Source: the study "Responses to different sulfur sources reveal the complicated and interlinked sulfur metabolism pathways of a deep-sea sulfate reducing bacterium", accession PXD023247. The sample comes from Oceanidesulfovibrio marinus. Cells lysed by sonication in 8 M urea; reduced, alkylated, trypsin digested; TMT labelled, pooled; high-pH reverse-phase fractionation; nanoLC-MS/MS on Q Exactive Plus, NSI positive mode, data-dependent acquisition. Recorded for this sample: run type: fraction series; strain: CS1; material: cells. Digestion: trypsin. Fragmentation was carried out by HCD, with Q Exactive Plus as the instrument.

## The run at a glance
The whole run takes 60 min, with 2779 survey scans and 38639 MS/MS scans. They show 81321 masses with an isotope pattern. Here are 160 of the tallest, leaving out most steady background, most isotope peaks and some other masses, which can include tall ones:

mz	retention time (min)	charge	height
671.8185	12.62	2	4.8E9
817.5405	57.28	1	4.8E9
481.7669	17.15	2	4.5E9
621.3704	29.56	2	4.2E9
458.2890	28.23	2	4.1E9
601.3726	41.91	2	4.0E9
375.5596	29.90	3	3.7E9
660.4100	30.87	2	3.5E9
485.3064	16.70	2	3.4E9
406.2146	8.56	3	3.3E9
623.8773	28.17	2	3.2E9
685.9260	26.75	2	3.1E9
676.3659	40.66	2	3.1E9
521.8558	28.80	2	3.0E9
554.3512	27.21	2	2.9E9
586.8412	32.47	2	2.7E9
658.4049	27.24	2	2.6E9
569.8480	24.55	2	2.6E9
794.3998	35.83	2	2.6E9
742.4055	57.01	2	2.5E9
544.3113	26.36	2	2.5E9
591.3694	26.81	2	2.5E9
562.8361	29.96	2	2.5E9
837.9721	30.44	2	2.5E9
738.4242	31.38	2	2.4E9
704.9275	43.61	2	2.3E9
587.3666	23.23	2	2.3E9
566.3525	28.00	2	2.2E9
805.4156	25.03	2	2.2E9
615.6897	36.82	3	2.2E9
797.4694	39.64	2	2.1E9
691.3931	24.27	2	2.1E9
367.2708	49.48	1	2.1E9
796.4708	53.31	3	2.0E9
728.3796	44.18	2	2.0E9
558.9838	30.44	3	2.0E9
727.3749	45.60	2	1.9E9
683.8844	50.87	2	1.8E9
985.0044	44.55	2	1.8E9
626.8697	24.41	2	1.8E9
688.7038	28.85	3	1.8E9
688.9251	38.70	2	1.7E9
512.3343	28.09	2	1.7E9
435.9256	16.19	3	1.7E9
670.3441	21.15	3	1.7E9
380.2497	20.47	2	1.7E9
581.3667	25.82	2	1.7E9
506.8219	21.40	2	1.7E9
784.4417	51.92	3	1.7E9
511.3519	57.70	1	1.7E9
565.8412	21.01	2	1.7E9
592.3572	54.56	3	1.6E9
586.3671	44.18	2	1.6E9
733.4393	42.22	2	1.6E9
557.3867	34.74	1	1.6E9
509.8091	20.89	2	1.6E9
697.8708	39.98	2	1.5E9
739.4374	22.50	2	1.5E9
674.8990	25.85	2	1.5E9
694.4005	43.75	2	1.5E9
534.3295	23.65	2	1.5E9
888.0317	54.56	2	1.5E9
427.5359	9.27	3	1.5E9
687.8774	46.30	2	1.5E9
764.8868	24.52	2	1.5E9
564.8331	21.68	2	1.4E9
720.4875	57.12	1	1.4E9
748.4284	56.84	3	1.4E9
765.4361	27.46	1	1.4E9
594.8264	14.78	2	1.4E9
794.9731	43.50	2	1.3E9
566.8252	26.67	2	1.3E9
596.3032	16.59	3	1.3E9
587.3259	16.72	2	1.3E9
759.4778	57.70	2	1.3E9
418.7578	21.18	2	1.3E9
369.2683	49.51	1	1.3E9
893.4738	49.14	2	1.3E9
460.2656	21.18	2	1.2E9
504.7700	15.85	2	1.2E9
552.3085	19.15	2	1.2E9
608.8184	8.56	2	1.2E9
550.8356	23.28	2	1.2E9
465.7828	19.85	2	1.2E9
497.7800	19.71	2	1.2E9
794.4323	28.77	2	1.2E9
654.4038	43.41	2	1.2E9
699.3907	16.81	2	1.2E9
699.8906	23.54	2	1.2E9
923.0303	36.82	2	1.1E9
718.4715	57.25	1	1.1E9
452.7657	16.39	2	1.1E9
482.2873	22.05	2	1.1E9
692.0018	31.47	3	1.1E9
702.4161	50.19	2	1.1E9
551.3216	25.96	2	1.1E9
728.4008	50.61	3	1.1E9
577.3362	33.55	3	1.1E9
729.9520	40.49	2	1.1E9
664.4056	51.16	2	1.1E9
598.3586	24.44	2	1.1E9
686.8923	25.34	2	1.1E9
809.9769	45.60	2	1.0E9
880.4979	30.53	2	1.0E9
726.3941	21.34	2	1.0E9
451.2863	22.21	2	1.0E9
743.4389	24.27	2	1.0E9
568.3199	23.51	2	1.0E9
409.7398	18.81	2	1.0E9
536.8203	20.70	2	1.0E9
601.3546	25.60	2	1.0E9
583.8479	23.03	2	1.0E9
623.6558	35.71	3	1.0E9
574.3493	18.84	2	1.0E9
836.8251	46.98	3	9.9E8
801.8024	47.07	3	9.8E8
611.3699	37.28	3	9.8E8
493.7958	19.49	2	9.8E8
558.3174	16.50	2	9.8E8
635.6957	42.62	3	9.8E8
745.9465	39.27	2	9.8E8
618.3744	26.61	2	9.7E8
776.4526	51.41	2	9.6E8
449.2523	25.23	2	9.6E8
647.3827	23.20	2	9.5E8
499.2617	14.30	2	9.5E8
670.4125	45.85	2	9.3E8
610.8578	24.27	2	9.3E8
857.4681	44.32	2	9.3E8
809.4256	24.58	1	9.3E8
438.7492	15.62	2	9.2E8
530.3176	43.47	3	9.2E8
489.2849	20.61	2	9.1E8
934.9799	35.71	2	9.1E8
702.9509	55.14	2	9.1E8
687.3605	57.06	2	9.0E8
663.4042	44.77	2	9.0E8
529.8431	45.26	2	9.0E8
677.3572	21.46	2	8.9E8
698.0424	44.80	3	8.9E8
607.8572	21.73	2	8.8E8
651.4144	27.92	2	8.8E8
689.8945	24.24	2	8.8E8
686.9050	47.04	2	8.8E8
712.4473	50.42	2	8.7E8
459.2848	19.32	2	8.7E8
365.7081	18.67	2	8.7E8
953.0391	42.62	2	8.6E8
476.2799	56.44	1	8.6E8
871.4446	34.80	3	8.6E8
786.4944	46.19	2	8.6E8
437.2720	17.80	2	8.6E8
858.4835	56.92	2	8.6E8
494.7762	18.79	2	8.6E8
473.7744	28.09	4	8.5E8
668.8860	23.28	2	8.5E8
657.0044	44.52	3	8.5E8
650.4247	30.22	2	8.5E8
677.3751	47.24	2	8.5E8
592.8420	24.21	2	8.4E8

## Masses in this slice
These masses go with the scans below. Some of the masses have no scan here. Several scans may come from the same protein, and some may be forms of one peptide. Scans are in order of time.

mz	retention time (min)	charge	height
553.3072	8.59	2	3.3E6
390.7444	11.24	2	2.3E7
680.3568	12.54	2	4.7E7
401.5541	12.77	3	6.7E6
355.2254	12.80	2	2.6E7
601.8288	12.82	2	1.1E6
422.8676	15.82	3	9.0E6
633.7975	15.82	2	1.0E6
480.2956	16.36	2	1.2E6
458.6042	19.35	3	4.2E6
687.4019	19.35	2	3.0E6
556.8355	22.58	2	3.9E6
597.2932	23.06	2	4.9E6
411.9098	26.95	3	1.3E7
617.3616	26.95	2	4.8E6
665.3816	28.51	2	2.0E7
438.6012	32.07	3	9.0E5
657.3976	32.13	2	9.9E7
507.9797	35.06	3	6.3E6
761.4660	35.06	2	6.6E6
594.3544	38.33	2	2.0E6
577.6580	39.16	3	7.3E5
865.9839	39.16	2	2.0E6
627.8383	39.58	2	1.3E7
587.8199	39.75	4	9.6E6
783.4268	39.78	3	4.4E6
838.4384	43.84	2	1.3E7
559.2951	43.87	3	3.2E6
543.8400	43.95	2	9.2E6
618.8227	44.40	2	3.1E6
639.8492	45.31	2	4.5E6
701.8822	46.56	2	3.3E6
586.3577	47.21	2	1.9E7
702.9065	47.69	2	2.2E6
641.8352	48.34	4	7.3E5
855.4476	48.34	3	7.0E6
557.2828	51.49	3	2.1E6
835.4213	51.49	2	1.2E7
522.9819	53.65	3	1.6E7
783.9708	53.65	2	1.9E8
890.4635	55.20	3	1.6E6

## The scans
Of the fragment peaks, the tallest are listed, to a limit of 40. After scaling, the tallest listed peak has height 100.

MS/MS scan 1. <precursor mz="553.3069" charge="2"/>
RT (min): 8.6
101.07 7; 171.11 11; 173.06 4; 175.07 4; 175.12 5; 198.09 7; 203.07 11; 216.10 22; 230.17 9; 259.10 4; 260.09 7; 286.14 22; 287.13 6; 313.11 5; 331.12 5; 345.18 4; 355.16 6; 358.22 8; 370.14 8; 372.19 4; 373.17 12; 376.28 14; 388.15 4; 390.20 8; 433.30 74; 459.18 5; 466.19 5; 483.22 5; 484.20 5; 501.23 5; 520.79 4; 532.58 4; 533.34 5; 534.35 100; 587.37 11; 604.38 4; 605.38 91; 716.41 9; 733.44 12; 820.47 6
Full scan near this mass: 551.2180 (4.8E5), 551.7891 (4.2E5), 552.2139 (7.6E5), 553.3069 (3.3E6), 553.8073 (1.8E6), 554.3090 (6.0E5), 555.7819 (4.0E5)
Annotated peaks:
376.28	y1
433.30	y2
534.35	y3
605.38	y4
733.44	y5
820.47	y6
171.11	b2
286.14	b3
373.17	b4
501.23	b5
587.37	y4-H2O
716.41	y5-NH3
358.22	y5-H2O^2+
355.16	b4-H2O
483.22	b5-H2O
484.20	b5-NH3
345.18	a4
173.06	int GD
175.07	int DS-CO
198.09	int SQ-H2O
203.07	int DS
216.10	int SQ
260.09	int GDS
287.13	int SQA
313.11	int DSQ-H2O
331.12	int DSQ
388.15	int GDSQ
101.07	immonium Q
230.17	intact tag
Leading candidate: LGDSQATGK[+229.1629] (confidence 0.99)
Source protein: ATP-binding cassette domain-containing protein (E8L03_09030, A0ABX6NEN2)

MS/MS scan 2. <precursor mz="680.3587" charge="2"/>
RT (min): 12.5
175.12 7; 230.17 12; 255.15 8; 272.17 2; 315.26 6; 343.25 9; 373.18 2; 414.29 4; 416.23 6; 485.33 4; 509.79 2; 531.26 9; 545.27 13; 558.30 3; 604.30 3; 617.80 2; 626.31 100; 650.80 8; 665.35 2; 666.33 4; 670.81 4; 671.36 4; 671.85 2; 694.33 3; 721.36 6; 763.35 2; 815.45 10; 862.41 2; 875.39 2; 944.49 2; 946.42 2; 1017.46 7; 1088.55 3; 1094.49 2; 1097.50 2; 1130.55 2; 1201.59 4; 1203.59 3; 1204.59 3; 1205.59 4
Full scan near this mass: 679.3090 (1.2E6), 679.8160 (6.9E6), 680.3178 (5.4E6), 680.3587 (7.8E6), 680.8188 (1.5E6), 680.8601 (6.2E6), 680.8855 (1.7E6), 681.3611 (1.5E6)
Annotated peaks:
175.12	y1
272.17	y2
416.23	y4
545.27	y5
875.39	y8
946.42	y9
1017.46	y10
343.25	b1
414.29	b2
485.33	b3
815.45	b6
944.49	b7
1088.55	b9
255.15	y2-NH3
315.26	a1
230.17	intact tag
Leading candidate: [+229.1629]-IAASQDEGSPR (confidence 0.99)
Source protein: ATP-binding cassette domain-containing protein (E8L03_09030, A0ABX6NEN2)

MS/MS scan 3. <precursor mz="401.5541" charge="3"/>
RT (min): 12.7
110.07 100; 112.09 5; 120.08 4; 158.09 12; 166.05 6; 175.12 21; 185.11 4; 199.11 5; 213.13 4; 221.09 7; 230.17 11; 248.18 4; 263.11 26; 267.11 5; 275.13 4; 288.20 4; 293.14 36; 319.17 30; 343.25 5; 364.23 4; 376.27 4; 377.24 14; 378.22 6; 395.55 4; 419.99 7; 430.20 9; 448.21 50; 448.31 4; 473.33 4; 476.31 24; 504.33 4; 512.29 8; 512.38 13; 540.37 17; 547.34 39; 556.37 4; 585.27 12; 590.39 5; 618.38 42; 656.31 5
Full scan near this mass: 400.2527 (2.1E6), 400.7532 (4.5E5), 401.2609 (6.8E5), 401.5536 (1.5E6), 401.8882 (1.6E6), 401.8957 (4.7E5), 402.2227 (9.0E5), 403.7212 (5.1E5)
Annotated peaks:
175.12	y1
319.17	y3
448.21	y4
585.27	y5
293.14	y5^2+
656.31	y6
377.24	b1
476.31	b2
547.34	b3
618.38	b4
378.22	b5^2+
158.09	y1-NH3
430.20	y4-H2O
448.31	a2
590.39	a4
395.55	precursor-H2O^3+
267.11	int HE
110.07	immonium H
112.09	immonium R-NH3
120.08	immonium F
230.17	intact tag
Leading candidate: [+229.1629]-FVAAHESGR (confidence 0.99)
Source protein: Xanthine dehydrogenase family protein molybdopterin-binding subunit (DQK91_14275, A0A6P1ZHZ8)

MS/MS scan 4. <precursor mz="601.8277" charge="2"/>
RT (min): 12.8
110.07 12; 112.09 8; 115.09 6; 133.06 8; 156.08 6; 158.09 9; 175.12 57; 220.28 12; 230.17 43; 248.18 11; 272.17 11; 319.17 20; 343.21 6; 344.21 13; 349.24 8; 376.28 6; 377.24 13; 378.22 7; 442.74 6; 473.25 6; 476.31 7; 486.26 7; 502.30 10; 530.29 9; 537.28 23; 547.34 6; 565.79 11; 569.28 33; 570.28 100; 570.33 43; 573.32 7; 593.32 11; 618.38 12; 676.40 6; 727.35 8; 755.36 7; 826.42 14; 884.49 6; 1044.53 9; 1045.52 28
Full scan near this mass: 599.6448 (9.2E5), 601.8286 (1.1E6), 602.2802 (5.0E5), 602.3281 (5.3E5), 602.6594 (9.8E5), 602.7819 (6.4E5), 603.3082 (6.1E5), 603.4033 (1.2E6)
Same neutral mass as scan 3, in a different charge state and at about the same time. The peaks in common include scan 3's b1, b2, b3, b4, b5^2+, y1 and y3.
Annotated peaks:
175.12	y1
319.17	y3
727.35	y7
826.42	y8
377.24	b1
476.31	b2
547.34	b3
618.38	b4
378.22	b5^2+
884.49	b6
442.74	b6^2+
486.26	b7^2+
158.09	y1-NH3
349.24	a1
593.32	precursor-NH3^2+
110.07	immonium H
112.09	immonium R-NH3
230.17	intact tag
Leading candidate: [+229.1629]-FVAAHESGR (confidence 0.99)
Source protein: Xanthine dehydrogenase family protein molybdopterin-binding subunit (DQK91_14275, A0A6P1ZHZ8)

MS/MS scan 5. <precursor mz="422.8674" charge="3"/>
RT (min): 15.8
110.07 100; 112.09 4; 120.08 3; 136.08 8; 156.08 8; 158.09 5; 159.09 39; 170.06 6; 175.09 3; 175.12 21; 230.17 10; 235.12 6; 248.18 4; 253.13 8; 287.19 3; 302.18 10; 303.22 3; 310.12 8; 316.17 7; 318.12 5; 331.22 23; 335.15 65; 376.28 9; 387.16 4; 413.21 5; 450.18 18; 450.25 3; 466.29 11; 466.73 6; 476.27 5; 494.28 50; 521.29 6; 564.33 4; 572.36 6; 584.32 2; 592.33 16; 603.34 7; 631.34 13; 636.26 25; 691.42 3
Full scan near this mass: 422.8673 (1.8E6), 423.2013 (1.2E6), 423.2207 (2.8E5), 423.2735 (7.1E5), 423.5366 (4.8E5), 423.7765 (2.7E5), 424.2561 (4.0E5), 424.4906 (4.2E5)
Annotated peaks:
175.12	y1
335.15	y2
450.18	y3
636.26	y4
387.16	y5^2+
331.22	b1
494.28	b2
631.34	b3
316.17	b3^2+
466.73	b5^2+
158.09	y1-NH3
318.12	y2-NH3
310.12	y4-NH3^2+
476.27	b2-H2O
303.22	a1
466.29	a2
603.34	a3
110.07	immonium H
112.09	immonium R-NH3
136.08	immonium Y
159.09	immonium W
230.17	intact tag
Leading candidate: [+229.1629]-TYHWDC[+57.0215]R (confidence 0.99)
Source protein: Molybdopterin oxidoreductase (E8L03_03125, A0ABX6NBL4)

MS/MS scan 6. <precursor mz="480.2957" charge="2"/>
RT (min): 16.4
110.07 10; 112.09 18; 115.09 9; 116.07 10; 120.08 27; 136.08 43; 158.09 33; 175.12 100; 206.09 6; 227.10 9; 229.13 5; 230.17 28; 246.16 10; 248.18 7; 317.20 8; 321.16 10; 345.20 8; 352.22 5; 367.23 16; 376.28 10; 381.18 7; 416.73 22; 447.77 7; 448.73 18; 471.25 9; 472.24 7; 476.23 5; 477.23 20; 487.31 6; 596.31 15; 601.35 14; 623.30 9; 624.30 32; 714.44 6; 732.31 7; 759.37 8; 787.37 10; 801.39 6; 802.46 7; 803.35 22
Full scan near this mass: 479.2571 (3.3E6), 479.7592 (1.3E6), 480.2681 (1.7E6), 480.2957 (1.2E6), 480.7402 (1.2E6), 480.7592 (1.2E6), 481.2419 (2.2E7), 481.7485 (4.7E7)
Annotated peaks:
175.12	y1
246.16	y2
317.20	b1
487.31	b3
601.35	b4
714.44	b5
158.09	y1-NH3
229.13	y2-NH3
112.09	immonium R-NH3
230.17	intact tag
Leading candidate: [+229.1629]-SAVNLAR (confidence 0.98)
Source protein: histidine kinase (E8L03_11940, A0ABX6NG54)

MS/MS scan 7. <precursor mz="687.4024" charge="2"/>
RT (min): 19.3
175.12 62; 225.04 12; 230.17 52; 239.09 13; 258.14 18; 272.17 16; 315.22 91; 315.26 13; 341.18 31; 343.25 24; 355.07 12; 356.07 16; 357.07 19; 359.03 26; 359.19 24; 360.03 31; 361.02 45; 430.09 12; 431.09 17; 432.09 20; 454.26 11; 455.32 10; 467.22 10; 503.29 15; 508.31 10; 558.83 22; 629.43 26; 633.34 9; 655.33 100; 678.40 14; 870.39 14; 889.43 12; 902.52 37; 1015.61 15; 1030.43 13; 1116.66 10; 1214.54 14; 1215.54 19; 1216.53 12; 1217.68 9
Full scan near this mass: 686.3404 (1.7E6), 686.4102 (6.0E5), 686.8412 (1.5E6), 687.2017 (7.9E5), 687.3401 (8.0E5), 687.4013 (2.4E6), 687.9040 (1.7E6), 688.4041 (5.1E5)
Annotated peaks:
175.12	y1
272.17	y2
629.43	y3
902.52	y6
1015.61	y7
508.31	y7^2+
1116.66	y8
558.83	y8^2+
258.14	b3
359.19	b4
341.18	b4-H2O
454.26	b5-H2O
678.40	precursor-H2O^2+
230.17	intact tag
Leading candidate: SGLTISADK[+229.1629]PR (confidence 0.99)
Source protein: Uncharacterized protein (E8L03_00325, A0ABX6NA38)

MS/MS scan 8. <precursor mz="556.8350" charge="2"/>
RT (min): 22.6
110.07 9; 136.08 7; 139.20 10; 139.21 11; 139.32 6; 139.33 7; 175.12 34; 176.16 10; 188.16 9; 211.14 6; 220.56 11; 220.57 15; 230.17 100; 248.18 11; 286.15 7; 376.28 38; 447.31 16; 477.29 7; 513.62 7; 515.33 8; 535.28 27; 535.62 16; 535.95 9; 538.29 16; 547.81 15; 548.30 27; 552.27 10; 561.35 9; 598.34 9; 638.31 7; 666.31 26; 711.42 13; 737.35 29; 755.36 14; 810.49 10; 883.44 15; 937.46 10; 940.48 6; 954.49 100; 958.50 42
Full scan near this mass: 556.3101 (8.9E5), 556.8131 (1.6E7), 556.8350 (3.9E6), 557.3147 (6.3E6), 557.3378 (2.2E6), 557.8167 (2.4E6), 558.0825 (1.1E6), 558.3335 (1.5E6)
Annotated peaks:
175.12	y1
515.33	y4
598.34	b4
711.42	b5
810.49	b6
286.15	y2-NH3
230.17	intact tag
Leading candidate: [+229.1629]-PAAELVQR (confidence 0.80)
Source protein: Glycosyltransferase family 4 protein (E8L03_03990, A0ABX6NC10), if the peptide is right

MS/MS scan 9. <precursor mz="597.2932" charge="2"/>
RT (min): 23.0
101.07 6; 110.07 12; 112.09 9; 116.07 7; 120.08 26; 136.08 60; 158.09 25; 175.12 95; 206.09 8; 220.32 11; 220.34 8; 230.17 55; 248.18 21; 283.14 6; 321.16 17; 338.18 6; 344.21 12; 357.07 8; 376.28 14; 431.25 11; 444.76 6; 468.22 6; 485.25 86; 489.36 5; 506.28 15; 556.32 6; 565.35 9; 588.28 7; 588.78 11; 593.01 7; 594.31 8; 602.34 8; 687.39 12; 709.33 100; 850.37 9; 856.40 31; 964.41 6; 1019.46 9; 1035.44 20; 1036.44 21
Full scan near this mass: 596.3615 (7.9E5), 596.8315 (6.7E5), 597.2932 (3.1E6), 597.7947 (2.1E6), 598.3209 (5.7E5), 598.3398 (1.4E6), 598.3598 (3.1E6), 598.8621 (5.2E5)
Annotated peaks:
175.12	y1
338.18	y2
485.25	y3
850.37	y6
344.21	b1
431.25	b2
594.31	b3
709.33	b4
856.40	b5
1019.46	b6
158.09	y1-NH3
321.16	y2-NH3
468.22	y3-NH3
588.28	precursor-H2O^2+
588.78	precursor-NH3^2+
112.09	immonium R-NH3
120.08	immonium F
136.08	immonium Y
230.17	intact tag
Leading candidate: [+229.1629]-NSYDFYR (confidence 0.99)
Source protein: Molybdopterin oxidoreductase (E8L03_03125, A0ABX6NBL4)

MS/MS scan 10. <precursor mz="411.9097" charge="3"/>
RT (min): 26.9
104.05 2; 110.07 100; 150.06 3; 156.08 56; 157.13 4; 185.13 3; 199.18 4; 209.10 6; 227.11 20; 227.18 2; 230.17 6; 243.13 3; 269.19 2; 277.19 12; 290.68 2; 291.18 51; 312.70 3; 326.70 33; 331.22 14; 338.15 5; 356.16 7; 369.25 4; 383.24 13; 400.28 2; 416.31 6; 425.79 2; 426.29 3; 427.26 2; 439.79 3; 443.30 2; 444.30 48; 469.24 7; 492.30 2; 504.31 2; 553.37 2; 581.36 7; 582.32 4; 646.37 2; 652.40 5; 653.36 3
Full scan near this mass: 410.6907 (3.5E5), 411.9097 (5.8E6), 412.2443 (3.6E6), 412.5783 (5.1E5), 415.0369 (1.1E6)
Annotated peaks:
156.08	y1
227.11	y2
356.16	y3
469.24	y4
582.32	y5
653.36	y6
331.22	b1
444.30	b2
581.36	b3
291.18	b3^2+
652.40	b4
326.70	b4^2+
383.24	b5^2+
439.79	b6^2+
504.31	b7^2+
209.10	y2-H2O
338.15	y3-H2O
426.29	b2-H2O
416.31	a2
553.37	a3
157.13	int AL-CO
185.13	int AL
199.18	int LI-CO
227.18	int LI
243.13	int IE
427.26	int ALIE
110.07	immonium H
230.17	intact tag
Leading candidate: [+229.1629]-TLHALIEAH (confidence 0.99)
Source protein: Uncharacterized protein (E8L03_00325, A0ABX6NA38)

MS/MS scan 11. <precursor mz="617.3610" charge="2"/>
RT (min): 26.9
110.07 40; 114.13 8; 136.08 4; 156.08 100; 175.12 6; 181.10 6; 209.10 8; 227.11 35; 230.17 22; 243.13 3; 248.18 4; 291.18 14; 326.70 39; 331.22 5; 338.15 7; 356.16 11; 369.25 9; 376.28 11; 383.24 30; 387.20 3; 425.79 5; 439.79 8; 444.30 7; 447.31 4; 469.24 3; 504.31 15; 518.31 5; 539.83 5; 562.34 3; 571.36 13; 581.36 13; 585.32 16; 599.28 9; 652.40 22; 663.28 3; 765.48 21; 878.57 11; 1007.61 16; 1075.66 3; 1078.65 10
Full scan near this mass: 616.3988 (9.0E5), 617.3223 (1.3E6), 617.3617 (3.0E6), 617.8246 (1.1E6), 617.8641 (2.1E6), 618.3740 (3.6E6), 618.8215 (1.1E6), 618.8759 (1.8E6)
The same neutral mass as scan 10, at another charge and at about the same time. Recurring here: that scan's b4^2+, b5^2+, b6^2+, b7^2+, y1, y2, y3 and y4.
Annotated peaks:
156.08	y1
227.11	y2
356.16	y3
469.24	y4
331.22	b1
444.30	b2
581.36	b3
652.40	b4
326.70	b4^2+
765.48	b5
383.24	b5^2+
878.57	b6
439.79	b6^2+
1007.61	b7
504.31	b7^2+
1078.65	b8
539.83	b8^2+
209.10	y2-H2O
338.15	y3-H2O
243.13	int IE
110.07	immonium H
230.17	intact tag
Leading candidate: [+229.1629]-TLHALIEAH (confidence 0.99)
Source protein: Uncharacterized protein (E8L03_00325, A0ABX6NA38)

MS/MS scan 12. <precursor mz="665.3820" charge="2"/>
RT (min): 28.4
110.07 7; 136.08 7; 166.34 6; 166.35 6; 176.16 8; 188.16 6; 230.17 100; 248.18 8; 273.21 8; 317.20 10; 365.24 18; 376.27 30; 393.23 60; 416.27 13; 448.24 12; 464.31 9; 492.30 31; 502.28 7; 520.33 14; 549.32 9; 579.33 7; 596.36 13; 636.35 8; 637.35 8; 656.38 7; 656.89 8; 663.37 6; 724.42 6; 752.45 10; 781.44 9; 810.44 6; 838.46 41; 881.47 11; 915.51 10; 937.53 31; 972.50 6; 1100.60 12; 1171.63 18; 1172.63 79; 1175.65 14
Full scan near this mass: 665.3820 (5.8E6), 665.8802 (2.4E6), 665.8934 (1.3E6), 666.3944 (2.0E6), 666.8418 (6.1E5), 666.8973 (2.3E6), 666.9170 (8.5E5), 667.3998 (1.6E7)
Annotated peaks:
376.27	y1
520.33	y3
724.42	y5
781.44	y6
838.46	y7
937.53	y8
393.23	b1
492.30	b2
549.32	b3
663.37	b5
810.44	b6
365.24	a1
464.31	a2
656.38	precursor-H2O^2+
136.08	immonium Y
230.17	intact tag
Leading candidate: [+229.1629]-YVGGGFGSK[+229.1629] (confidence 0.99)
Source protein: Xanthine dehydrogenase family protein molybdopterin-binding subunit (DQK91_14275, A0A6P1ZHZ8)

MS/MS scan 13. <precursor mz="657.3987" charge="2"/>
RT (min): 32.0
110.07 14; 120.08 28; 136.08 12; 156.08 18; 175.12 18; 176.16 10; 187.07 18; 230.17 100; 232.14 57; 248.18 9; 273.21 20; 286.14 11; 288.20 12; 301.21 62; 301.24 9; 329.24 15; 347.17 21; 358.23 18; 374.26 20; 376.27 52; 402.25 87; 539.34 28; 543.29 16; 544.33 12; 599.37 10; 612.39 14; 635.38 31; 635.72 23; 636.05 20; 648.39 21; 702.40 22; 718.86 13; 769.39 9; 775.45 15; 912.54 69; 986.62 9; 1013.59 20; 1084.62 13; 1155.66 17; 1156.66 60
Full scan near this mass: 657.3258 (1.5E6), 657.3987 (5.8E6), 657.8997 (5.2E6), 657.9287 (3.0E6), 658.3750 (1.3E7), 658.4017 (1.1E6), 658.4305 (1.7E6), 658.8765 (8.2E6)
Annotated peaks:
376.27	y1
539.34	y2
702.40	y3
912.54	y5
1013.59	y6
301.21	b1
402.25	b2
612.39	b4
775.45	b5
273.21	a1
374.26	a2
648.39	precursor-H2O^2+
136.08	immonium Y
230.17	intact tag
Leading candidate: [+229.1629]-ATPLYYK[+229.1629] (confidence 0.99)
Source protein: Xanthine dehydrogenase family protein molybdopterin-binding subunit (DQK91_14275, A0A6P1ZHZ8)

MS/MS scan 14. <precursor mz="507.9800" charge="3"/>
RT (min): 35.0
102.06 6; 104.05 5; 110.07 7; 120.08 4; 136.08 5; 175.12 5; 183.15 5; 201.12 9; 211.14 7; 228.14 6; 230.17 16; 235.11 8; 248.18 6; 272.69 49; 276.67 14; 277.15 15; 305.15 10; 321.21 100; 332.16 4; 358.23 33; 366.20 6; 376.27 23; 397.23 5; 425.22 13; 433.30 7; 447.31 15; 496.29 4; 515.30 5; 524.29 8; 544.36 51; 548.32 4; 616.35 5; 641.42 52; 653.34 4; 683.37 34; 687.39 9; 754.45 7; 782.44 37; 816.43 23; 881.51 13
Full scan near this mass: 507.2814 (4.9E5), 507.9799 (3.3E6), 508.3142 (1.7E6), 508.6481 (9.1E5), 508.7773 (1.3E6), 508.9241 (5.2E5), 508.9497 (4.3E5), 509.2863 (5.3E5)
Annotated peaks:
376.27	y1
447.31	y2
544.36	y3
272.69	y3^2+
641.42	y4
321.21	y4^2+
358.23	b1
683.37	b4
782.44	b5
881.51	b6
754.45	a5
425.22	int PPMV
524.29	int PPMVV
104.05	immonium M
230.17	intact tag
Leading candidate: [+229.1629]-QPPMVVPPAK[+229.1629] (confidence 0.99)
Source protein: Uncharacterized protein (E8L03_00325, A0ABX6NA38)

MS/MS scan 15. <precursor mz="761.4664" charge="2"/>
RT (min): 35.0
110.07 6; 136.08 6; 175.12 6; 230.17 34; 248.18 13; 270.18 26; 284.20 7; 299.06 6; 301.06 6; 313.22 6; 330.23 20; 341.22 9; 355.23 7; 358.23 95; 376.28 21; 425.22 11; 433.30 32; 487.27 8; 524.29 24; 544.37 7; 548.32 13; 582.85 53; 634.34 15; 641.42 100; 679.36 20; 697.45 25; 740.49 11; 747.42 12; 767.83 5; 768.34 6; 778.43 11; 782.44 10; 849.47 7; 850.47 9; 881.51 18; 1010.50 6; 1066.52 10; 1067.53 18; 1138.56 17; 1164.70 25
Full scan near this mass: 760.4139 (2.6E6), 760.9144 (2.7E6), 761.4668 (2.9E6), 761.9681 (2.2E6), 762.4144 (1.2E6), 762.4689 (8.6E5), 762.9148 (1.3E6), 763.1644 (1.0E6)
The same neutral mass as scan 14, at another charge and at about the same time. The peaks in common include scan 14's b1, b5, b6, y1, y3 and y4.
Annotated peaks:
376.28	y1
544.37	y3
641.42	y4
740.49	y5
1164.70	y9
582.85	y9^2+
358.23	b1
782.44	b5
881.51	b6
330.23	a1
425.22	int PPMV
524.29	int PPMVV
230.17	intact tag
Leading candidate: [+229.1629]-QPPMVVPPAK[+229.1629] (confidence 0.99)
Source protein: Uncharacterized protein (E8L03_00325, A0ABX6NA38)

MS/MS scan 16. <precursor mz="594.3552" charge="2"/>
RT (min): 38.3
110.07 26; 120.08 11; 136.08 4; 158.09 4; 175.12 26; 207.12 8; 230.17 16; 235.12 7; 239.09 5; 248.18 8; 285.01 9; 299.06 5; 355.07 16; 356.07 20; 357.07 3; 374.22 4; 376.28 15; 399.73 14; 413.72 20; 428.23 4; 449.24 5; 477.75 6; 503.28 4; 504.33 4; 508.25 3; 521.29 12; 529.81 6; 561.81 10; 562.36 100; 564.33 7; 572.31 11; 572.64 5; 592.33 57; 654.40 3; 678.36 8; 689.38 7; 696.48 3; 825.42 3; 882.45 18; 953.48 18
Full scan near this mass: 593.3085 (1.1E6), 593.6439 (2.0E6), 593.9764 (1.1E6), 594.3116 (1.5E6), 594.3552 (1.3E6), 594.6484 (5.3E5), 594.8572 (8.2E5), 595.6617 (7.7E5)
Annotated peaks:
175.12	y1
696.48	y6
158.09	y1-NH3
428.23	b2-CH4SO
654.40	b4-CH4SO
562.36	precursor-CH4SO^2+
230.17	intact tag
Leading candidate: [+229.1629]-M[+15.9949]DLLPVVR (confidence 0.90)
Source protein: Glycosyltransferase family 4 protein (E8L03_03990, A0ABX6NC10)

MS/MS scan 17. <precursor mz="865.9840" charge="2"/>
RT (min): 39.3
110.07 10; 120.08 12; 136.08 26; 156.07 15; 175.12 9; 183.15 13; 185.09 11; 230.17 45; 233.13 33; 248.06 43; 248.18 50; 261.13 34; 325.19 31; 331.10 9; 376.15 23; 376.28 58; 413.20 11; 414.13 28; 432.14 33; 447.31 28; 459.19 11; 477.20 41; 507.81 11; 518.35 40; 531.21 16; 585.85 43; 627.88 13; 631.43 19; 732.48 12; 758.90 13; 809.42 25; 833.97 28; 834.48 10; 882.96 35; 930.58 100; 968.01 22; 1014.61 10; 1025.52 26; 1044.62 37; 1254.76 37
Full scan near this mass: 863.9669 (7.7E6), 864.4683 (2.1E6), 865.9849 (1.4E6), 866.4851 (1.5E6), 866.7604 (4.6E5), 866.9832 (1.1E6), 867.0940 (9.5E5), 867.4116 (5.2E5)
Annotated peaks:
376.28	y1
447.31	y2
518.35	y3
631.43	y4
732.48	y5
930.58	y7
1044.62	y8
1254.76	y10
627.88	y10^2+
261.13	b2
376.15	b3
477.20	b4
413.20	b4-CH4SO
459.19	b4-H2O
233.13	a2
325.19	int PIN
230.17	intact tag
Leading candidate: M[+15.9949]LDTPINPTTLAAK[+229.1629] (confidence 0.99)
Source protein: Xanthine dehydrogenase family protein molybdopterin-binding subunit (DQK91_14275, A0A6P1ZHZ8)

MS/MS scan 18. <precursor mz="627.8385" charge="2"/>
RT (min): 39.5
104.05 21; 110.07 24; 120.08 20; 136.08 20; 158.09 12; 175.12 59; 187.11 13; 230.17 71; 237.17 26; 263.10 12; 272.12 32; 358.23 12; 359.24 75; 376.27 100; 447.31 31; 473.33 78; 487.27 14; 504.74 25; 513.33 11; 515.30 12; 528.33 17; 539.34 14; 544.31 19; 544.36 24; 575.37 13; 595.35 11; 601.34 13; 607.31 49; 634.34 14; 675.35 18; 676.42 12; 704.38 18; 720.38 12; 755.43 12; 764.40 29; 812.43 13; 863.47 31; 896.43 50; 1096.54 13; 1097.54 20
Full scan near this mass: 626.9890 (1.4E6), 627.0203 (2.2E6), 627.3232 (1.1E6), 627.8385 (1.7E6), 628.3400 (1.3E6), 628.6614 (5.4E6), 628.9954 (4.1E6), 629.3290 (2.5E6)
Annotated peaks:
175.12	y1
359.24	y3
358.23	b1
487.27	b2
634.34	b3
896.43	b5
158.09	y1-NH3
120.08	immonium F
230.17	intact tag
Leading candidate: [+229.1629]-QEFFDLAR (confidence 0.98)
Source protein: Polysaccharide biosynthesis protein (DQK91_13200, A0A6P1ZG66)

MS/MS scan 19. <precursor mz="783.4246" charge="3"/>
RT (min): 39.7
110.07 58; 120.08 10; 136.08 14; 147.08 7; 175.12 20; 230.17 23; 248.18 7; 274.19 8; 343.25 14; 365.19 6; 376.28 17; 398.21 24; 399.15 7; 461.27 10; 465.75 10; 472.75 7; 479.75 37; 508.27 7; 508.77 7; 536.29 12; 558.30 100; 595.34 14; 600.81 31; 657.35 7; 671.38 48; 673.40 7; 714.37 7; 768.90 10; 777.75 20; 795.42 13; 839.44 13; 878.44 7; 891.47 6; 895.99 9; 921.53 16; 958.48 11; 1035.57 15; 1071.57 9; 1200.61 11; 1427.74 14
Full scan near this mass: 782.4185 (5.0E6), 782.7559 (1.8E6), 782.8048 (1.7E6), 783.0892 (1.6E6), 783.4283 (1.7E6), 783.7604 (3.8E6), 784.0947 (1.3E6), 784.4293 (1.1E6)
Annotated peaks:
175.12	y1
558.30	y5
671.38	y6
921.53	y8
461.27	y8^2+
1035.57	y9
343.25	b1
595.34	b3
795.42	b5
398.21	b5^2+
958.48	b6
479.75	b6^2+
1071.57	b7
536.29	b7^2+
1200.61	b8
600.81	b8^2+
657.35	b9^2+
1427.74	b10
714.37	b10^2+
839.44	b12^2+
895.99	b13^2+
777.75	precursor-NH3^3+
365.19	int LNH
110.07	immonium H
136.08	immonium Y
230.17	intact tag
Leading candidate: [+229.1629]-IHDAEYLELNHLIPASQR (confidence 0.99)
Source protein: Molybdopterin oxidoreductase (E8L03_03125, A0ABX6NBL4)

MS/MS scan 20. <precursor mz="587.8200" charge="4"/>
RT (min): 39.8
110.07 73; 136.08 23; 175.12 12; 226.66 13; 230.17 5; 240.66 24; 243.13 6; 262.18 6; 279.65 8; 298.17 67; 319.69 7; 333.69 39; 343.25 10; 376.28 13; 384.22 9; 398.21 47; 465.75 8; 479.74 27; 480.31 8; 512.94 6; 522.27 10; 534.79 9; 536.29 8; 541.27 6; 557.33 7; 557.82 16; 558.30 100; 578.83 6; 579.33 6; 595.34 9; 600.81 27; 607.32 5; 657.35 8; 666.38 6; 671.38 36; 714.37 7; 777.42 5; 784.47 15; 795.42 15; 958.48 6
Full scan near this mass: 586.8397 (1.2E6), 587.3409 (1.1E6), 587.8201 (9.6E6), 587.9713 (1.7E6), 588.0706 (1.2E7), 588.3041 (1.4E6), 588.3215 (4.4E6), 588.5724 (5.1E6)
The same neutral mass as scan 19, in a different charge state and at about the same time. Shared peaks include that scan's b6^2+, b7^2+, b8^2+, b9^2+, b10^2+, y1, y5 and y6.
Annotated peaks:
175.12	y1
558.30	y5
279.65	y5^2+
671.38	y6
784.47	y7
777.42	y13^2+
343.25	b1
480.31	b2
240.66	b2^2+
595.34	b3
298.17	b3^2+
666.38	b4
333.69	b4^2+
795.42	b5
398.21	b5^2+
958.48	b6
479.74	b6^2+
536.29	b7^2+
600.81	b8^2+
657.35	b9^2+
714.37	b10^2+
522.27	b11^3+
541.27	y5-NH3
243.13	int LE
110.07	immonium H
136.08	immonium Y
230.17	intact tag
Leading candidate: [+229.1629]-IHDAEYLELNHLIPASQR (confidence 0.99)
Source protein: Molybdopterin oxidoreductase (E8L03_03125, A0ABX6NBL4)

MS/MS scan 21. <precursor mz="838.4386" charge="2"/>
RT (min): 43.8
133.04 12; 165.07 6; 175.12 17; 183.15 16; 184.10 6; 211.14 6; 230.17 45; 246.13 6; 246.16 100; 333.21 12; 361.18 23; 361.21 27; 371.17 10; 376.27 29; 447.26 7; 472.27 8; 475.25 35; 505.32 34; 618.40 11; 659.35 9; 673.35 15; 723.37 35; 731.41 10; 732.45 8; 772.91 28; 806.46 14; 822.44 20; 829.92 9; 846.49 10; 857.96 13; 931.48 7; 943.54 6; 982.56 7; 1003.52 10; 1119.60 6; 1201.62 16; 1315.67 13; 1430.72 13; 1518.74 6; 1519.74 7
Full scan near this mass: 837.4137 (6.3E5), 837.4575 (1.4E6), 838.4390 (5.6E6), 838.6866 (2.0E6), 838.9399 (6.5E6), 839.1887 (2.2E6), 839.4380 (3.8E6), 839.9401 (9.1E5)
Annotated peaks:
175.12	y1
246.16	y2
361.18	y3
1003.52	y9
1201.62	y11
361.21	b1
475.25	b2
673.35	b4
982.56	b7
1430.72	b11
333.21	a1
447.26	a2
829.92	precursor-NH3^2+
183.15	int PL-CO
211.14	int PL
230.17	intact tag
Leading candidate: [+229.1629]-MNPTPLVAFDDAR (confidence 0.99)
Source protein: ATP-binding cassette domain-containing protein (E8L03_09030, A0ABX6NEN2)

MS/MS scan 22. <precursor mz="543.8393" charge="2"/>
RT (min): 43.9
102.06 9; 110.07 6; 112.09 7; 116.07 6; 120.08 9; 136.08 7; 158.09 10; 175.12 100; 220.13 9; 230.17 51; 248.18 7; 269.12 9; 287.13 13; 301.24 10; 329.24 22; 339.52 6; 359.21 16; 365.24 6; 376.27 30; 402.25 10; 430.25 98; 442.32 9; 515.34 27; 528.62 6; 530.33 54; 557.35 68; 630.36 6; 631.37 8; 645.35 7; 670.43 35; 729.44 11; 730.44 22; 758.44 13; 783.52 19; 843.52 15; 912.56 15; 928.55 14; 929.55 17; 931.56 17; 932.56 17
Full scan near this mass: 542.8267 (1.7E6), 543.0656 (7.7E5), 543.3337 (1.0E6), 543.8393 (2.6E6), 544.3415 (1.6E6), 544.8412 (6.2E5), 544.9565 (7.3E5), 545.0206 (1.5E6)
Annotated peaks:
175.12	y1
530.33	y4
645.35	y5
758.44	y6
329.24	b1
442.32	b2
557.35	b3
670.43	b4
783.52	b5
912.56	b6
158.09	y1-NH3
287.13	y2-NH3
301.24	a1
102.06	immonium E
112.09	immonium R-NH3
230.17	intact tag
Leading candidate: [+229.1629]-VLDLIER (confidence 0.95)
Source protein: ATP-binding cassette domain-containing protein (E8L03_09030, A0ABX6NEN2)

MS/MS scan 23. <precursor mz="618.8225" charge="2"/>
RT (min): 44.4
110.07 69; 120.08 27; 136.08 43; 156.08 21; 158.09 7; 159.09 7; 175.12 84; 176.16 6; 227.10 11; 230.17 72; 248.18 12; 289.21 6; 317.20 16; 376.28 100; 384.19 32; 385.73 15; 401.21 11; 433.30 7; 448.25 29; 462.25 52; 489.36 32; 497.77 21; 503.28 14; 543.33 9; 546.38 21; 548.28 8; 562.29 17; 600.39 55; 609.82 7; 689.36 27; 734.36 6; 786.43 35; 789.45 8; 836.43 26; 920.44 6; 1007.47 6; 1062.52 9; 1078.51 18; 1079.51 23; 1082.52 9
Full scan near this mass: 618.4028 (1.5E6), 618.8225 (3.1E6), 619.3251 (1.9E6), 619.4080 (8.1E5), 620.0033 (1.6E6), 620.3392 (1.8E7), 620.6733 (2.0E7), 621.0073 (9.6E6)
Annotated peaks:
175.12	y1
401.21	y3
548.28	y4
734.36	y5
920.44	y6
317.20	b1
503.28	b2
689.36	b3
836.43	b4
1062.52	b6
158.09	y1-NH3
384.19	y3-NH3
289.21	a1
609.82	precursor-H2O^2+
120.08	immonium F
159.09	immonium W
230.17	intact tag
Leading candidate: [+229.1629]-SWWFPER (confidence 0.98)
Source protein: Molybdopterin oxidoreductase (E8L03_03125, A0ABX6NBL4)

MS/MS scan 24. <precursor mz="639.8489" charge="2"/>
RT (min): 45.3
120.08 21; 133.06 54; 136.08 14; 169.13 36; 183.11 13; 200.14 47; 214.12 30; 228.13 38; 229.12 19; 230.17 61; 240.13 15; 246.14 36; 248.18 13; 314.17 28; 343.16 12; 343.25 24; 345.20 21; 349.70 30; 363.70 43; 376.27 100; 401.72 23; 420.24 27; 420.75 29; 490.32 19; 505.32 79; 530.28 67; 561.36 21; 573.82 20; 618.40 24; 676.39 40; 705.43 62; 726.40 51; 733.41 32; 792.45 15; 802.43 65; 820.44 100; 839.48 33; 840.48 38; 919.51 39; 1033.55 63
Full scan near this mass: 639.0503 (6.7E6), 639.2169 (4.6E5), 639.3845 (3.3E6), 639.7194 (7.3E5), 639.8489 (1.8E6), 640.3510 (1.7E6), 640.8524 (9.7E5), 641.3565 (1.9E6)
Annotated peaks:
133.06	y1
246.14	y2
343.25	b1
490.32	b2
561.36	b3
676.39	b4
733.41	b5
820.44	b6
919.51	b7
1033.55	b8
228.13	y2-H2O
229.12	y2-NH3
343.16	y3-NH3
802.43	b6-H2O
792.45	a6
120.08	immonium F
230.17	intact tag
Leading candidate: [+229.1629]-LFADGSVNLN (confidence 0.99)
Source protein: Xanthine dehydrogenase family protein molybdopterin-binding subunit (DQK91_14275, A0A6P1ZHZ8)

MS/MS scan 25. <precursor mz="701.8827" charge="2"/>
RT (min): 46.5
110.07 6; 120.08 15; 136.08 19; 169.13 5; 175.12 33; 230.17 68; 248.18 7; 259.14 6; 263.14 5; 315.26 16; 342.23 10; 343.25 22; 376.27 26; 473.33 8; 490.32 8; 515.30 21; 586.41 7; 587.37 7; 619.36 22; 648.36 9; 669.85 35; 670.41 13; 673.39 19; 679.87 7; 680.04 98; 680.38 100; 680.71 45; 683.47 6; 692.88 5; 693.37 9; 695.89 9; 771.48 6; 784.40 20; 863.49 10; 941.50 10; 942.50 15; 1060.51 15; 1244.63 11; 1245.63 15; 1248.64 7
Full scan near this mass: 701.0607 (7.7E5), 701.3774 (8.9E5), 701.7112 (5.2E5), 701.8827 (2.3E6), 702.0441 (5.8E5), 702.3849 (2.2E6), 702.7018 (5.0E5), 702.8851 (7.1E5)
Annotated peaks:
175.12	y1
784.40	y6
1060.51	y8
343.25	b1
490.32	b2
619.36	b3
863.49	b5
259.14	y2-NH3
315.26	a1
692.88	precursor-H2O^2+
693.37	precursor-NH3^2+
120.08	immonium F
136.08	immonium Y
230.17	intact tag
Leading candidate: [+229.1629]-IFEPFYTTR (confidence 0.99)
Source protein: histidine kinase (E8L03_11940, A0ABX6NG54)

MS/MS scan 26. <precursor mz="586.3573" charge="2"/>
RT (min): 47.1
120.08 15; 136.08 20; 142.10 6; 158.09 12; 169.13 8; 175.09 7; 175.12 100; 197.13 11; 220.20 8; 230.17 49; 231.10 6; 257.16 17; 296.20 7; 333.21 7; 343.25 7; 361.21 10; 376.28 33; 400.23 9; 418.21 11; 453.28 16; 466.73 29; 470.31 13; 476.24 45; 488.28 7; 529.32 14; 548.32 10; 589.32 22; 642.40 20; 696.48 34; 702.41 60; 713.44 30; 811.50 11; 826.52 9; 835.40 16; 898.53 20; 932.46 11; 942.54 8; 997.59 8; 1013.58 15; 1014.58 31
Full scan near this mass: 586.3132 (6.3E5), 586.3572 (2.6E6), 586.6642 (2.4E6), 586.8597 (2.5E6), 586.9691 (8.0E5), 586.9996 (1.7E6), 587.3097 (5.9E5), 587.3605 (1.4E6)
Annotated peaks:
175.12	y1
470.31	y4
696.48	y6
811.50	y7
361.21	b1
476.24	b2
589.32	b3
702.41	b4
898.53	b6
997.59	b7
158.09	y1-NH3
257.16	y2-NH3
453.28	y4-NH3
333.21	a1
169.13	int PV-CO
197.13	int PV
296.20	int PVV
230.17	intact tag
Leading candidate: [+229.1629]-MDLLPVVR (confidence 0.99)
Source protein: Glycosyltransferase family 4 protein (E8L03_03990, A0ABX6NC10)

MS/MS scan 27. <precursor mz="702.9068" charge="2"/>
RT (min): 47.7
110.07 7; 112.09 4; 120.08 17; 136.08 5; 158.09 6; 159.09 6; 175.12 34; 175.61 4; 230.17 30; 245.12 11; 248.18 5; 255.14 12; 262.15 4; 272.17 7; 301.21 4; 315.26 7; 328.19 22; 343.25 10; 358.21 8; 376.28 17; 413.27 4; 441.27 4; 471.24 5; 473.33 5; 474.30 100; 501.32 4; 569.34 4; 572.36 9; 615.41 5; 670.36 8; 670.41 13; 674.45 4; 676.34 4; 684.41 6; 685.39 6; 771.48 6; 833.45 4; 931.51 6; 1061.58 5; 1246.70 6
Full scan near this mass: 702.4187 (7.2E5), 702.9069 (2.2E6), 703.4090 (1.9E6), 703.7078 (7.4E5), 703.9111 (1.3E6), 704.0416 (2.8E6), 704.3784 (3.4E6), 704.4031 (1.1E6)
Annotated peaks:
175.12	y1
262.15	y2
474.30	y4
833.45	y7
301.21	b1
501.32	b3
572.36	b4
931.51	b7
158.09	y1-NH3
245.12	y2-NH3
358.21	y3-NH3
473.33	a3
328.19	int DVL
112.09	immonium R-NH3
120.08	immonium F
230.17	intact tag
Leading candidate: [+229.1629]-ASLAPFDVLSR (confidence 0.99)
Source protein: ATP-binding cassette domain-containing protein (E8L03_09030, A0ABX6NEN2)

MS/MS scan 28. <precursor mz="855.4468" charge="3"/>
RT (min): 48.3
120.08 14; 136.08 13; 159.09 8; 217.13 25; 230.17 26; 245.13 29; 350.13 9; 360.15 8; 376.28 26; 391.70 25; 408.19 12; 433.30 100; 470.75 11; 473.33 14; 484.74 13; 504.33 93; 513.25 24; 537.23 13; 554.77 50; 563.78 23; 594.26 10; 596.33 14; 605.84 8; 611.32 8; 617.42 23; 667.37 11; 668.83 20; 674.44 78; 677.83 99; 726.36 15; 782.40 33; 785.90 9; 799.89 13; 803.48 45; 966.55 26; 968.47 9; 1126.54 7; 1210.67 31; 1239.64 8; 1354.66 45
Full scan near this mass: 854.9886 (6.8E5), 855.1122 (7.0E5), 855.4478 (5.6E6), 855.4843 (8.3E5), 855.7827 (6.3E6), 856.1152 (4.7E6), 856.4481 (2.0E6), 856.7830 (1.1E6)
Annotated peaks:
376.28	y1
433.30	y2
504.33	y3
617.42	y4
674.44	y5
803.48	y6
966.55	y7
1210.67	y9
605.84	y9^2+
596.33	b3
667.37	b4
782.40	b5
391.70	b5^2+
968.47	b6
484.74	b6^2+
513.25	b7^2+
1126.54	b8
563.78	b8^2+
1239.64	b9
1354.66	b10
677.83	b10^2+
726.36	b11^2+
799.89	b12^2+
554.77	b8-H2O^2+
611.32	b9-H2O^2+
668.83	b10-H2O^2+
217.13	int PF-CO
245.13	int PF
350.13	int YEG
360.15	int DPF
408.19	int PFY
537.23	int PFYE
594.26	int PFYEG
120.08	immonium F
136.08	immonium Y
159.09	immonium W
230.17	intact tag
Leading candidate: [+229.1629]-TQHADWGTLDPFYEGLAGK[+229.1629] (confidence 0.99)
Source protein: Glycosyltransferase family 4 protein (E8L03_03990, A0ABX6NC10)

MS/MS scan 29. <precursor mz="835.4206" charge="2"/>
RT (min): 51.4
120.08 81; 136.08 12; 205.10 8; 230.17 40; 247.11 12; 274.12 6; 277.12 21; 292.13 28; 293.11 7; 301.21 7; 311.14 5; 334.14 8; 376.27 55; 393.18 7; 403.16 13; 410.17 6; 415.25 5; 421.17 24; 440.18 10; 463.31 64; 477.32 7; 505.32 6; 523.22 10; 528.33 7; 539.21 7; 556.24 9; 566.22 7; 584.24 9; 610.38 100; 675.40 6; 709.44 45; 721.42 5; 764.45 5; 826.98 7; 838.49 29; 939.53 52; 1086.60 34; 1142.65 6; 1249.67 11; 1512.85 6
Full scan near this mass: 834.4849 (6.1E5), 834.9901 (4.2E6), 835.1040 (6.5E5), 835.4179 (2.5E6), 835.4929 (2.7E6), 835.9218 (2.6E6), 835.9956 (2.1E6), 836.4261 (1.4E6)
Annotated peaks:
376.27	y1
463.31	y2
610.38	y3
709.44	y4
838.49	y5
939.53	y6
1086.60	y7
1249.67	y8
292.13	b3
421.17	b4
584.24	b5
274.12	b3-H2O
403.16	b4-H2O
566.22	b5-H2O
393.18	a4
556.24	a5
205.10	int GF
277.12	int FE
293.11	int EY
311.14	int YF
334.14	int GFE
440.18	int FEY
120.08	immonium F
136.08	immonium Y
230.17	intact tag
Leading candidate: SGFEYFTEVFSK[+229.1629] (confidence 0.99)
Source protein: Uncharacterized protein (E8L03_00325, A0ABX6NA38)

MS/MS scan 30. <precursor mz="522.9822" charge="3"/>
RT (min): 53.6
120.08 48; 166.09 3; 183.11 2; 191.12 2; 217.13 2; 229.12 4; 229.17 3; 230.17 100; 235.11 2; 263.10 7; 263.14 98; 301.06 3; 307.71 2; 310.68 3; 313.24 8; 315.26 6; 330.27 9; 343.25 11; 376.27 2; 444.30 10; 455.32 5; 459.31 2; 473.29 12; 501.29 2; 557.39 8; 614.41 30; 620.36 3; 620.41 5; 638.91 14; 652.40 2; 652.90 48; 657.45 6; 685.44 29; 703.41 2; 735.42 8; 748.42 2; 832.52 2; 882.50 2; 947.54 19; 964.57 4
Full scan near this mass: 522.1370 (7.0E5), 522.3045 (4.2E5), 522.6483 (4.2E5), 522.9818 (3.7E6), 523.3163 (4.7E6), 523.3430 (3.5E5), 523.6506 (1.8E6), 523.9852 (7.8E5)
Annotated peaks:
166.09	y1
263.14	y2
735.42	y4
882.50	y5
343.25	b1
444.30	b2
557.39	b3
614.41	b4
685.44	b5
832.52	b6
947.54	b7
652.90	b8^2+
315.26	a1
657.45	a5
235.11	int FD-CO
263.10	int FD
455.32	int K[+229.1629]P
473.29	int DK[+229.1629]
620.36	int FDK[+229.1629]
120.08	immonium F
230.17	intact tag
Leading candidate: [+229.1629]-ITLGAFDK[+229.1629]PF (confidence 0.99)
Source protein: Uncharacterized protein (E8L03_00325, A0ABX6NA38)

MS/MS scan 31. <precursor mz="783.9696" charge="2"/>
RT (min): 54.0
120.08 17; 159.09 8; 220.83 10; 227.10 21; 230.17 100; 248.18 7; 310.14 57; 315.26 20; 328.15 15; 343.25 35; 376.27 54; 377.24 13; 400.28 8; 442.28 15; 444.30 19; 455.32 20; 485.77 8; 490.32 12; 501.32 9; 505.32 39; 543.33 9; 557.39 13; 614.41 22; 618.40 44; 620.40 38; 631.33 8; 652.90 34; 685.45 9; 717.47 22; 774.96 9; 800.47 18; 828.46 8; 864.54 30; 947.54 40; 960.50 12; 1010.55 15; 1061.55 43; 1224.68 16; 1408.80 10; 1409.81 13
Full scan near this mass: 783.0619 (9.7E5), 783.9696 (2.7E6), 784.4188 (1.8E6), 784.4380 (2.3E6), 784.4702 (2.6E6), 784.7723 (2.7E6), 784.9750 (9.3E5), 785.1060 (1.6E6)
Same neutral mass as scan 30, at another charge and at about the same time. Shared peaks include scan 30's b1, b2, b3, b4, b5, b7 and b8^2+.
Annotated peaks:
620.40	y3
1010.55	y7
1224.68	y9
343.25	b1
444.30	b2
557.39	b3
614.41	b4
685.45	b5
947.54	b7
652.90	b8^2+
315.26	a1
774.96	precursor-H2O^2+
120.08	immonium F
230.17	intact tag
Leading candidate: [+229.1629]-ITLGAFDK[+229.1629]PF (confidence 0.99)
Source protein: Uncharacterized protein (E8L03_00325, A0ABX6NA38)
Likely interfering peptide: [+229.1629]-AVTLGEC[+57.0215]TPETVFVLEK[+229.1629] (3+, m/z 784.44): y1 376.27, b2 400.28, b3 501.32, y2 505.32, y3 618.40, y4 717.47, b6 800.47, y5 864.54, b7 960.50, b8 1061.55

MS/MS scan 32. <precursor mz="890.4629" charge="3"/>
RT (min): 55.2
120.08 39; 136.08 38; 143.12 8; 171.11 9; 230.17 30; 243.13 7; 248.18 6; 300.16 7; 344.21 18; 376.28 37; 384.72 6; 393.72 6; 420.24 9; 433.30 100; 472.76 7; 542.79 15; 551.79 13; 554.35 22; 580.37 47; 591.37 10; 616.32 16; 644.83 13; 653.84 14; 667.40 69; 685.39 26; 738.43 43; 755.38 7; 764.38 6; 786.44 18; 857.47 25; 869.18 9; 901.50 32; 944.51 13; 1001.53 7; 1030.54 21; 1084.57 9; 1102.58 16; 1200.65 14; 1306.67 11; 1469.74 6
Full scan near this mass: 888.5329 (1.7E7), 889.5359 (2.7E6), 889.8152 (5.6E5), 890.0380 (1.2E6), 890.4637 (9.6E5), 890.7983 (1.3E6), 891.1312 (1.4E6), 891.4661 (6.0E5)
Annotated peaks:
376.28	y1
433.30	y2
580.37	y3
667.40	y4
738.43	y5
901.50	y6
1030.54	y7
1200.65	y9
344.21	b1
554.35	b3
685.39	b4
786.44	b5
857.47	b6
944.51	b7
1001.53	b8
1102.58	b9
1306.67	b11
1469.74	b12
1084.57	b9-H2O
143.12	int GL-CO
171.11	int GL
243.13	int LE
300.16	int GLE
120.08	immonium F
136.08	immonium Y
230.17	intact tag
Leading candidate: [+229.1629]-NPIMTASGTFGYGLEYASFGK[+229.1629] (confidence 0.99)
Source protein: Dihydroorotate dehydrogenase (pyrD, A0ABX6NJV3)

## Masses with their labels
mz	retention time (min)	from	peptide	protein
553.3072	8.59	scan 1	LGDSQATGK[+229.1629]	ATP-binding cassette domain-containing protein (A0ABX6NEN2)
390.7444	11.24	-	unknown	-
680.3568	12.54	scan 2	[+229.1629]-IAASQDEGSPR	ATP-binding cassette domain-containing protein (A0ABX6NEN2)
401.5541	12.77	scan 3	[+229.1629]-FVAAHESGR	Xanthine dehydrogenase family protein molybdopterin-binding subunit (A0A6P1ZHZ8)
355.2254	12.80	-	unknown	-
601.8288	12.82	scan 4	[+229.1629]-FVAAHESGR	Xanthine dehydrogenase family protein molybdopterin-binding subunit (A0A6P1ZHZ8)
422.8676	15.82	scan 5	[+229.1629]-TYHWDC[+57.0215]R	Molybdopterin oxidoreductase (A0ABX6NBL4)
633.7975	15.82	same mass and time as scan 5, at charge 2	[+229.1629]-TYHWDC[+57.0215]R	Molybdopterin oxidoreductase (A0ABX6NBL4)
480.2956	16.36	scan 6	[+229.1629]-SAVNLAR	histidine kinase (A0ABX6NG54)
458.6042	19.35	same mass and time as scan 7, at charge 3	SGLTISADK[+229.1629]PR	Uncharacterized protein (A0ABX6NA38)
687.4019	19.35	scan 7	SGLTISADK[+229.1629]PR	Uncharacterized protein (A0ABX6NA38)
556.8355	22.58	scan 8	[+229.1629]-PAAELVQR (uncertain)	Glycosyltransferase family 4 protein (A0ABX6NC10), if the peptide is right
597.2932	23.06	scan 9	[+229.1629]-NSYDFYR	Molybdopterin oxidoreductase (A0ABX6NBL4)
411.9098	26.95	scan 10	[+229.1629]-TLHALIEAH	Uncharacterized protein (A0ABX6NA38)
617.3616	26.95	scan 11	[+229.1629]-TLHALIEAH	Uncharacterized protein (A0ABX6NA38)
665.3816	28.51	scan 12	[+229.1629]-YVGGGFGSK[+229.1629]	Xanthine dehydrogenase family protein molybdopterin-binding subunit (A0A6P1ZHZ8)
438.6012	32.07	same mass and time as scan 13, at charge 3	[+229.1629]-ATPLYYK[+229.1629]	Xanthine dehydrogenase family protein molybdopterin-binding subunit (A0A6P1ZHZ8)
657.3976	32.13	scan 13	[+229.1629]-ATPLYYK[+229.1629]	Xanthine dehydrogenase family protein molybdopterin-binding subunit (A0A6P1ZHZ8)
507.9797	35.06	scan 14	[+229.1629]-QPPMVVPPAK[+229.1629]	Uncharacterized protein (A0ABX6NA38)
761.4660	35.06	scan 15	[+229.1629]-QPPMVVPPAK[+229.1629]	Uncharacterized protein (A0ABX6NA38)
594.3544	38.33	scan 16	[+229.1629]-M[+15.9949]DLLPVVR	Glycosyltransferase family 4 protein (A0ABX6NC10)
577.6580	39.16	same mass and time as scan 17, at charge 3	M[+15.9949]LDTPINPTTLAAK[+229.1629]	Xanthine dehydrogenase family protein molybdopterin-binding subunit (A0A6P1ZHZ8)
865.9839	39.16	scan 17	M[+15.9949]LDTPINPTTLAAK[+229.1629]	Xanthine dehydrogenase family protein molybdopterin-binding subunit (A0A6P1ZHZ8)
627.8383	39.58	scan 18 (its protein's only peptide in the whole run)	[+229.1629]-QEFFDLAR	Polysaccharide biosynthesis protein (A0A6P1ZG66) (rests on one peptide)
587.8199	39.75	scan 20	[+229.1629]-IHDAEYLELNHLIPASQR	Molybdopterin oxidoreductase (A0ABX6NBL4)
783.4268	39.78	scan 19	[+229.1629]-IHDAEYLELNHLIPASQR	Molybdopterin oxidoreductase (A0ABX6NBL4)
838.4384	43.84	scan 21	[+229.1629]-MNPTPLVAFDDAR	ATP-binding cassette domain-containing protein (A0ABX6NEN2)
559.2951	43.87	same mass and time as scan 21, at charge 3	[+229.1629]-MNPTPLVAFDDAR	ATP-binding cassette domain-containing protein (A0ABX6NEN2)
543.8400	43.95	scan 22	[+229.1629]-VLDLIER	ATP-binding cassette domain-containing protein (A0ABX6NEN2)
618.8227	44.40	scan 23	[+229.1629]-SWWFPER	Molybdopterin oxidoreductase (A0ABX6NBL4)
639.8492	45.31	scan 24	[+229.1629]-LFADGSVNLN	Xanthine dehydrogenase family protein molybdopterin-binding subunit (A0A6P1ZHZ8)
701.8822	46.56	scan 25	[+229.1629]-IFEPFYTTR	histidine kinase (A0ABX6NG54)
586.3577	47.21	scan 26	[+229.1629]-MDLLPVVR	Glycosyltransferase family 4 protein (A0ABX6NC10)
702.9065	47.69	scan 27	[+229.1629]-ASLAPFDVLSR	ATP-binding cassette domain-containing protein (A0ABX6NEN2)
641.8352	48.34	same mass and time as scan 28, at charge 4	[+229.1629]-TQHADWGTLDPFYEGLAGK[+229.1629]	Glycosyltransferase family 4 protein (A0ABX6NC10)
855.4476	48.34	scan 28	[+229.1629]-TQHADWGTLDPFYEGLAGK[+229.1629]	Glycosyltransferase family 4 protein (A0ABX6NC10)
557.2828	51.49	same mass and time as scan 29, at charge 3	SGFEYFTEVFSK[+229.1629]	Uncharacterized protein (A0ABX6NA38)
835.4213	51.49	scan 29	SGFEYFTEVFSK[+229.1629]	Uncharacterized protein (A0ABX6NA38)
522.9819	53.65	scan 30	[+229.1629]-ITLGAFDK[+229.1629]PF	Uncharacterized protein (A0ABX6NA38)
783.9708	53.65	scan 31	[+229.1629]-ITLGAFDK[+229.1629]PF	Uncharacterized protein (A0ABX6NA38)
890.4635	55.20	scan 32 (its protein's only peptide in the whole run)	[+229.1629]-NPIMTASGTFGYGLEYASFGK[+229.1629]	pyrD (rests on one peptide)

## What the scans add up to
- Scans 1, 2, 21, 22 and 27: 5 peptides of ATP-binding cassette domain-containing protein (E8L03_09030, A0ABX6NEN2). These scans cover residues 1-13, 200-217, 272-280 and 398-408 of its 526 residues.
- Scans 3, 4, 12, 13, 17 and 24: 5 peptides of Xanthine dehydrogenase family protein molybdopterin-binding subunit (DQK91_14275, A0A6P1ZHZ8). These scans cover residues 6-12, 260-268, 482-491, 645-653 and 754-767 of its 772 residues.
- Scans 5, 9, 19, 20 and 23: 4 peptides of Molybdopterin oxidoreductase (E8L03_03125, A0ABX6NBL4). These scans cover residues 111-117, 333-350, 491-497 and 674-680 of its 732 residues.
- Scans 6 and 25: 2 peptides of histidine kinase (E8L03_11940, A0ABX6NG54). These scans cover residues 328-334 and 437-445 of its 652 residues.
- Scans 7, 10, 11, 14, 15, 29, 30 and 31: 5 peptides of Uncharacterized protein (E8L03_00325, A0ABX6NA38). These scans cover residues 7-18, 336-345, 434-444, 565-573 and 601-610 of its 610 residues.
- Scans 16, 26 and 28: 2 peptides of Glycosyltransferase family 4 protein (E8L03_03990, A0ABX6NC10). These scans cover residues 2-20 and 246-253 of its 568 residues. Scan 8 may belong here too.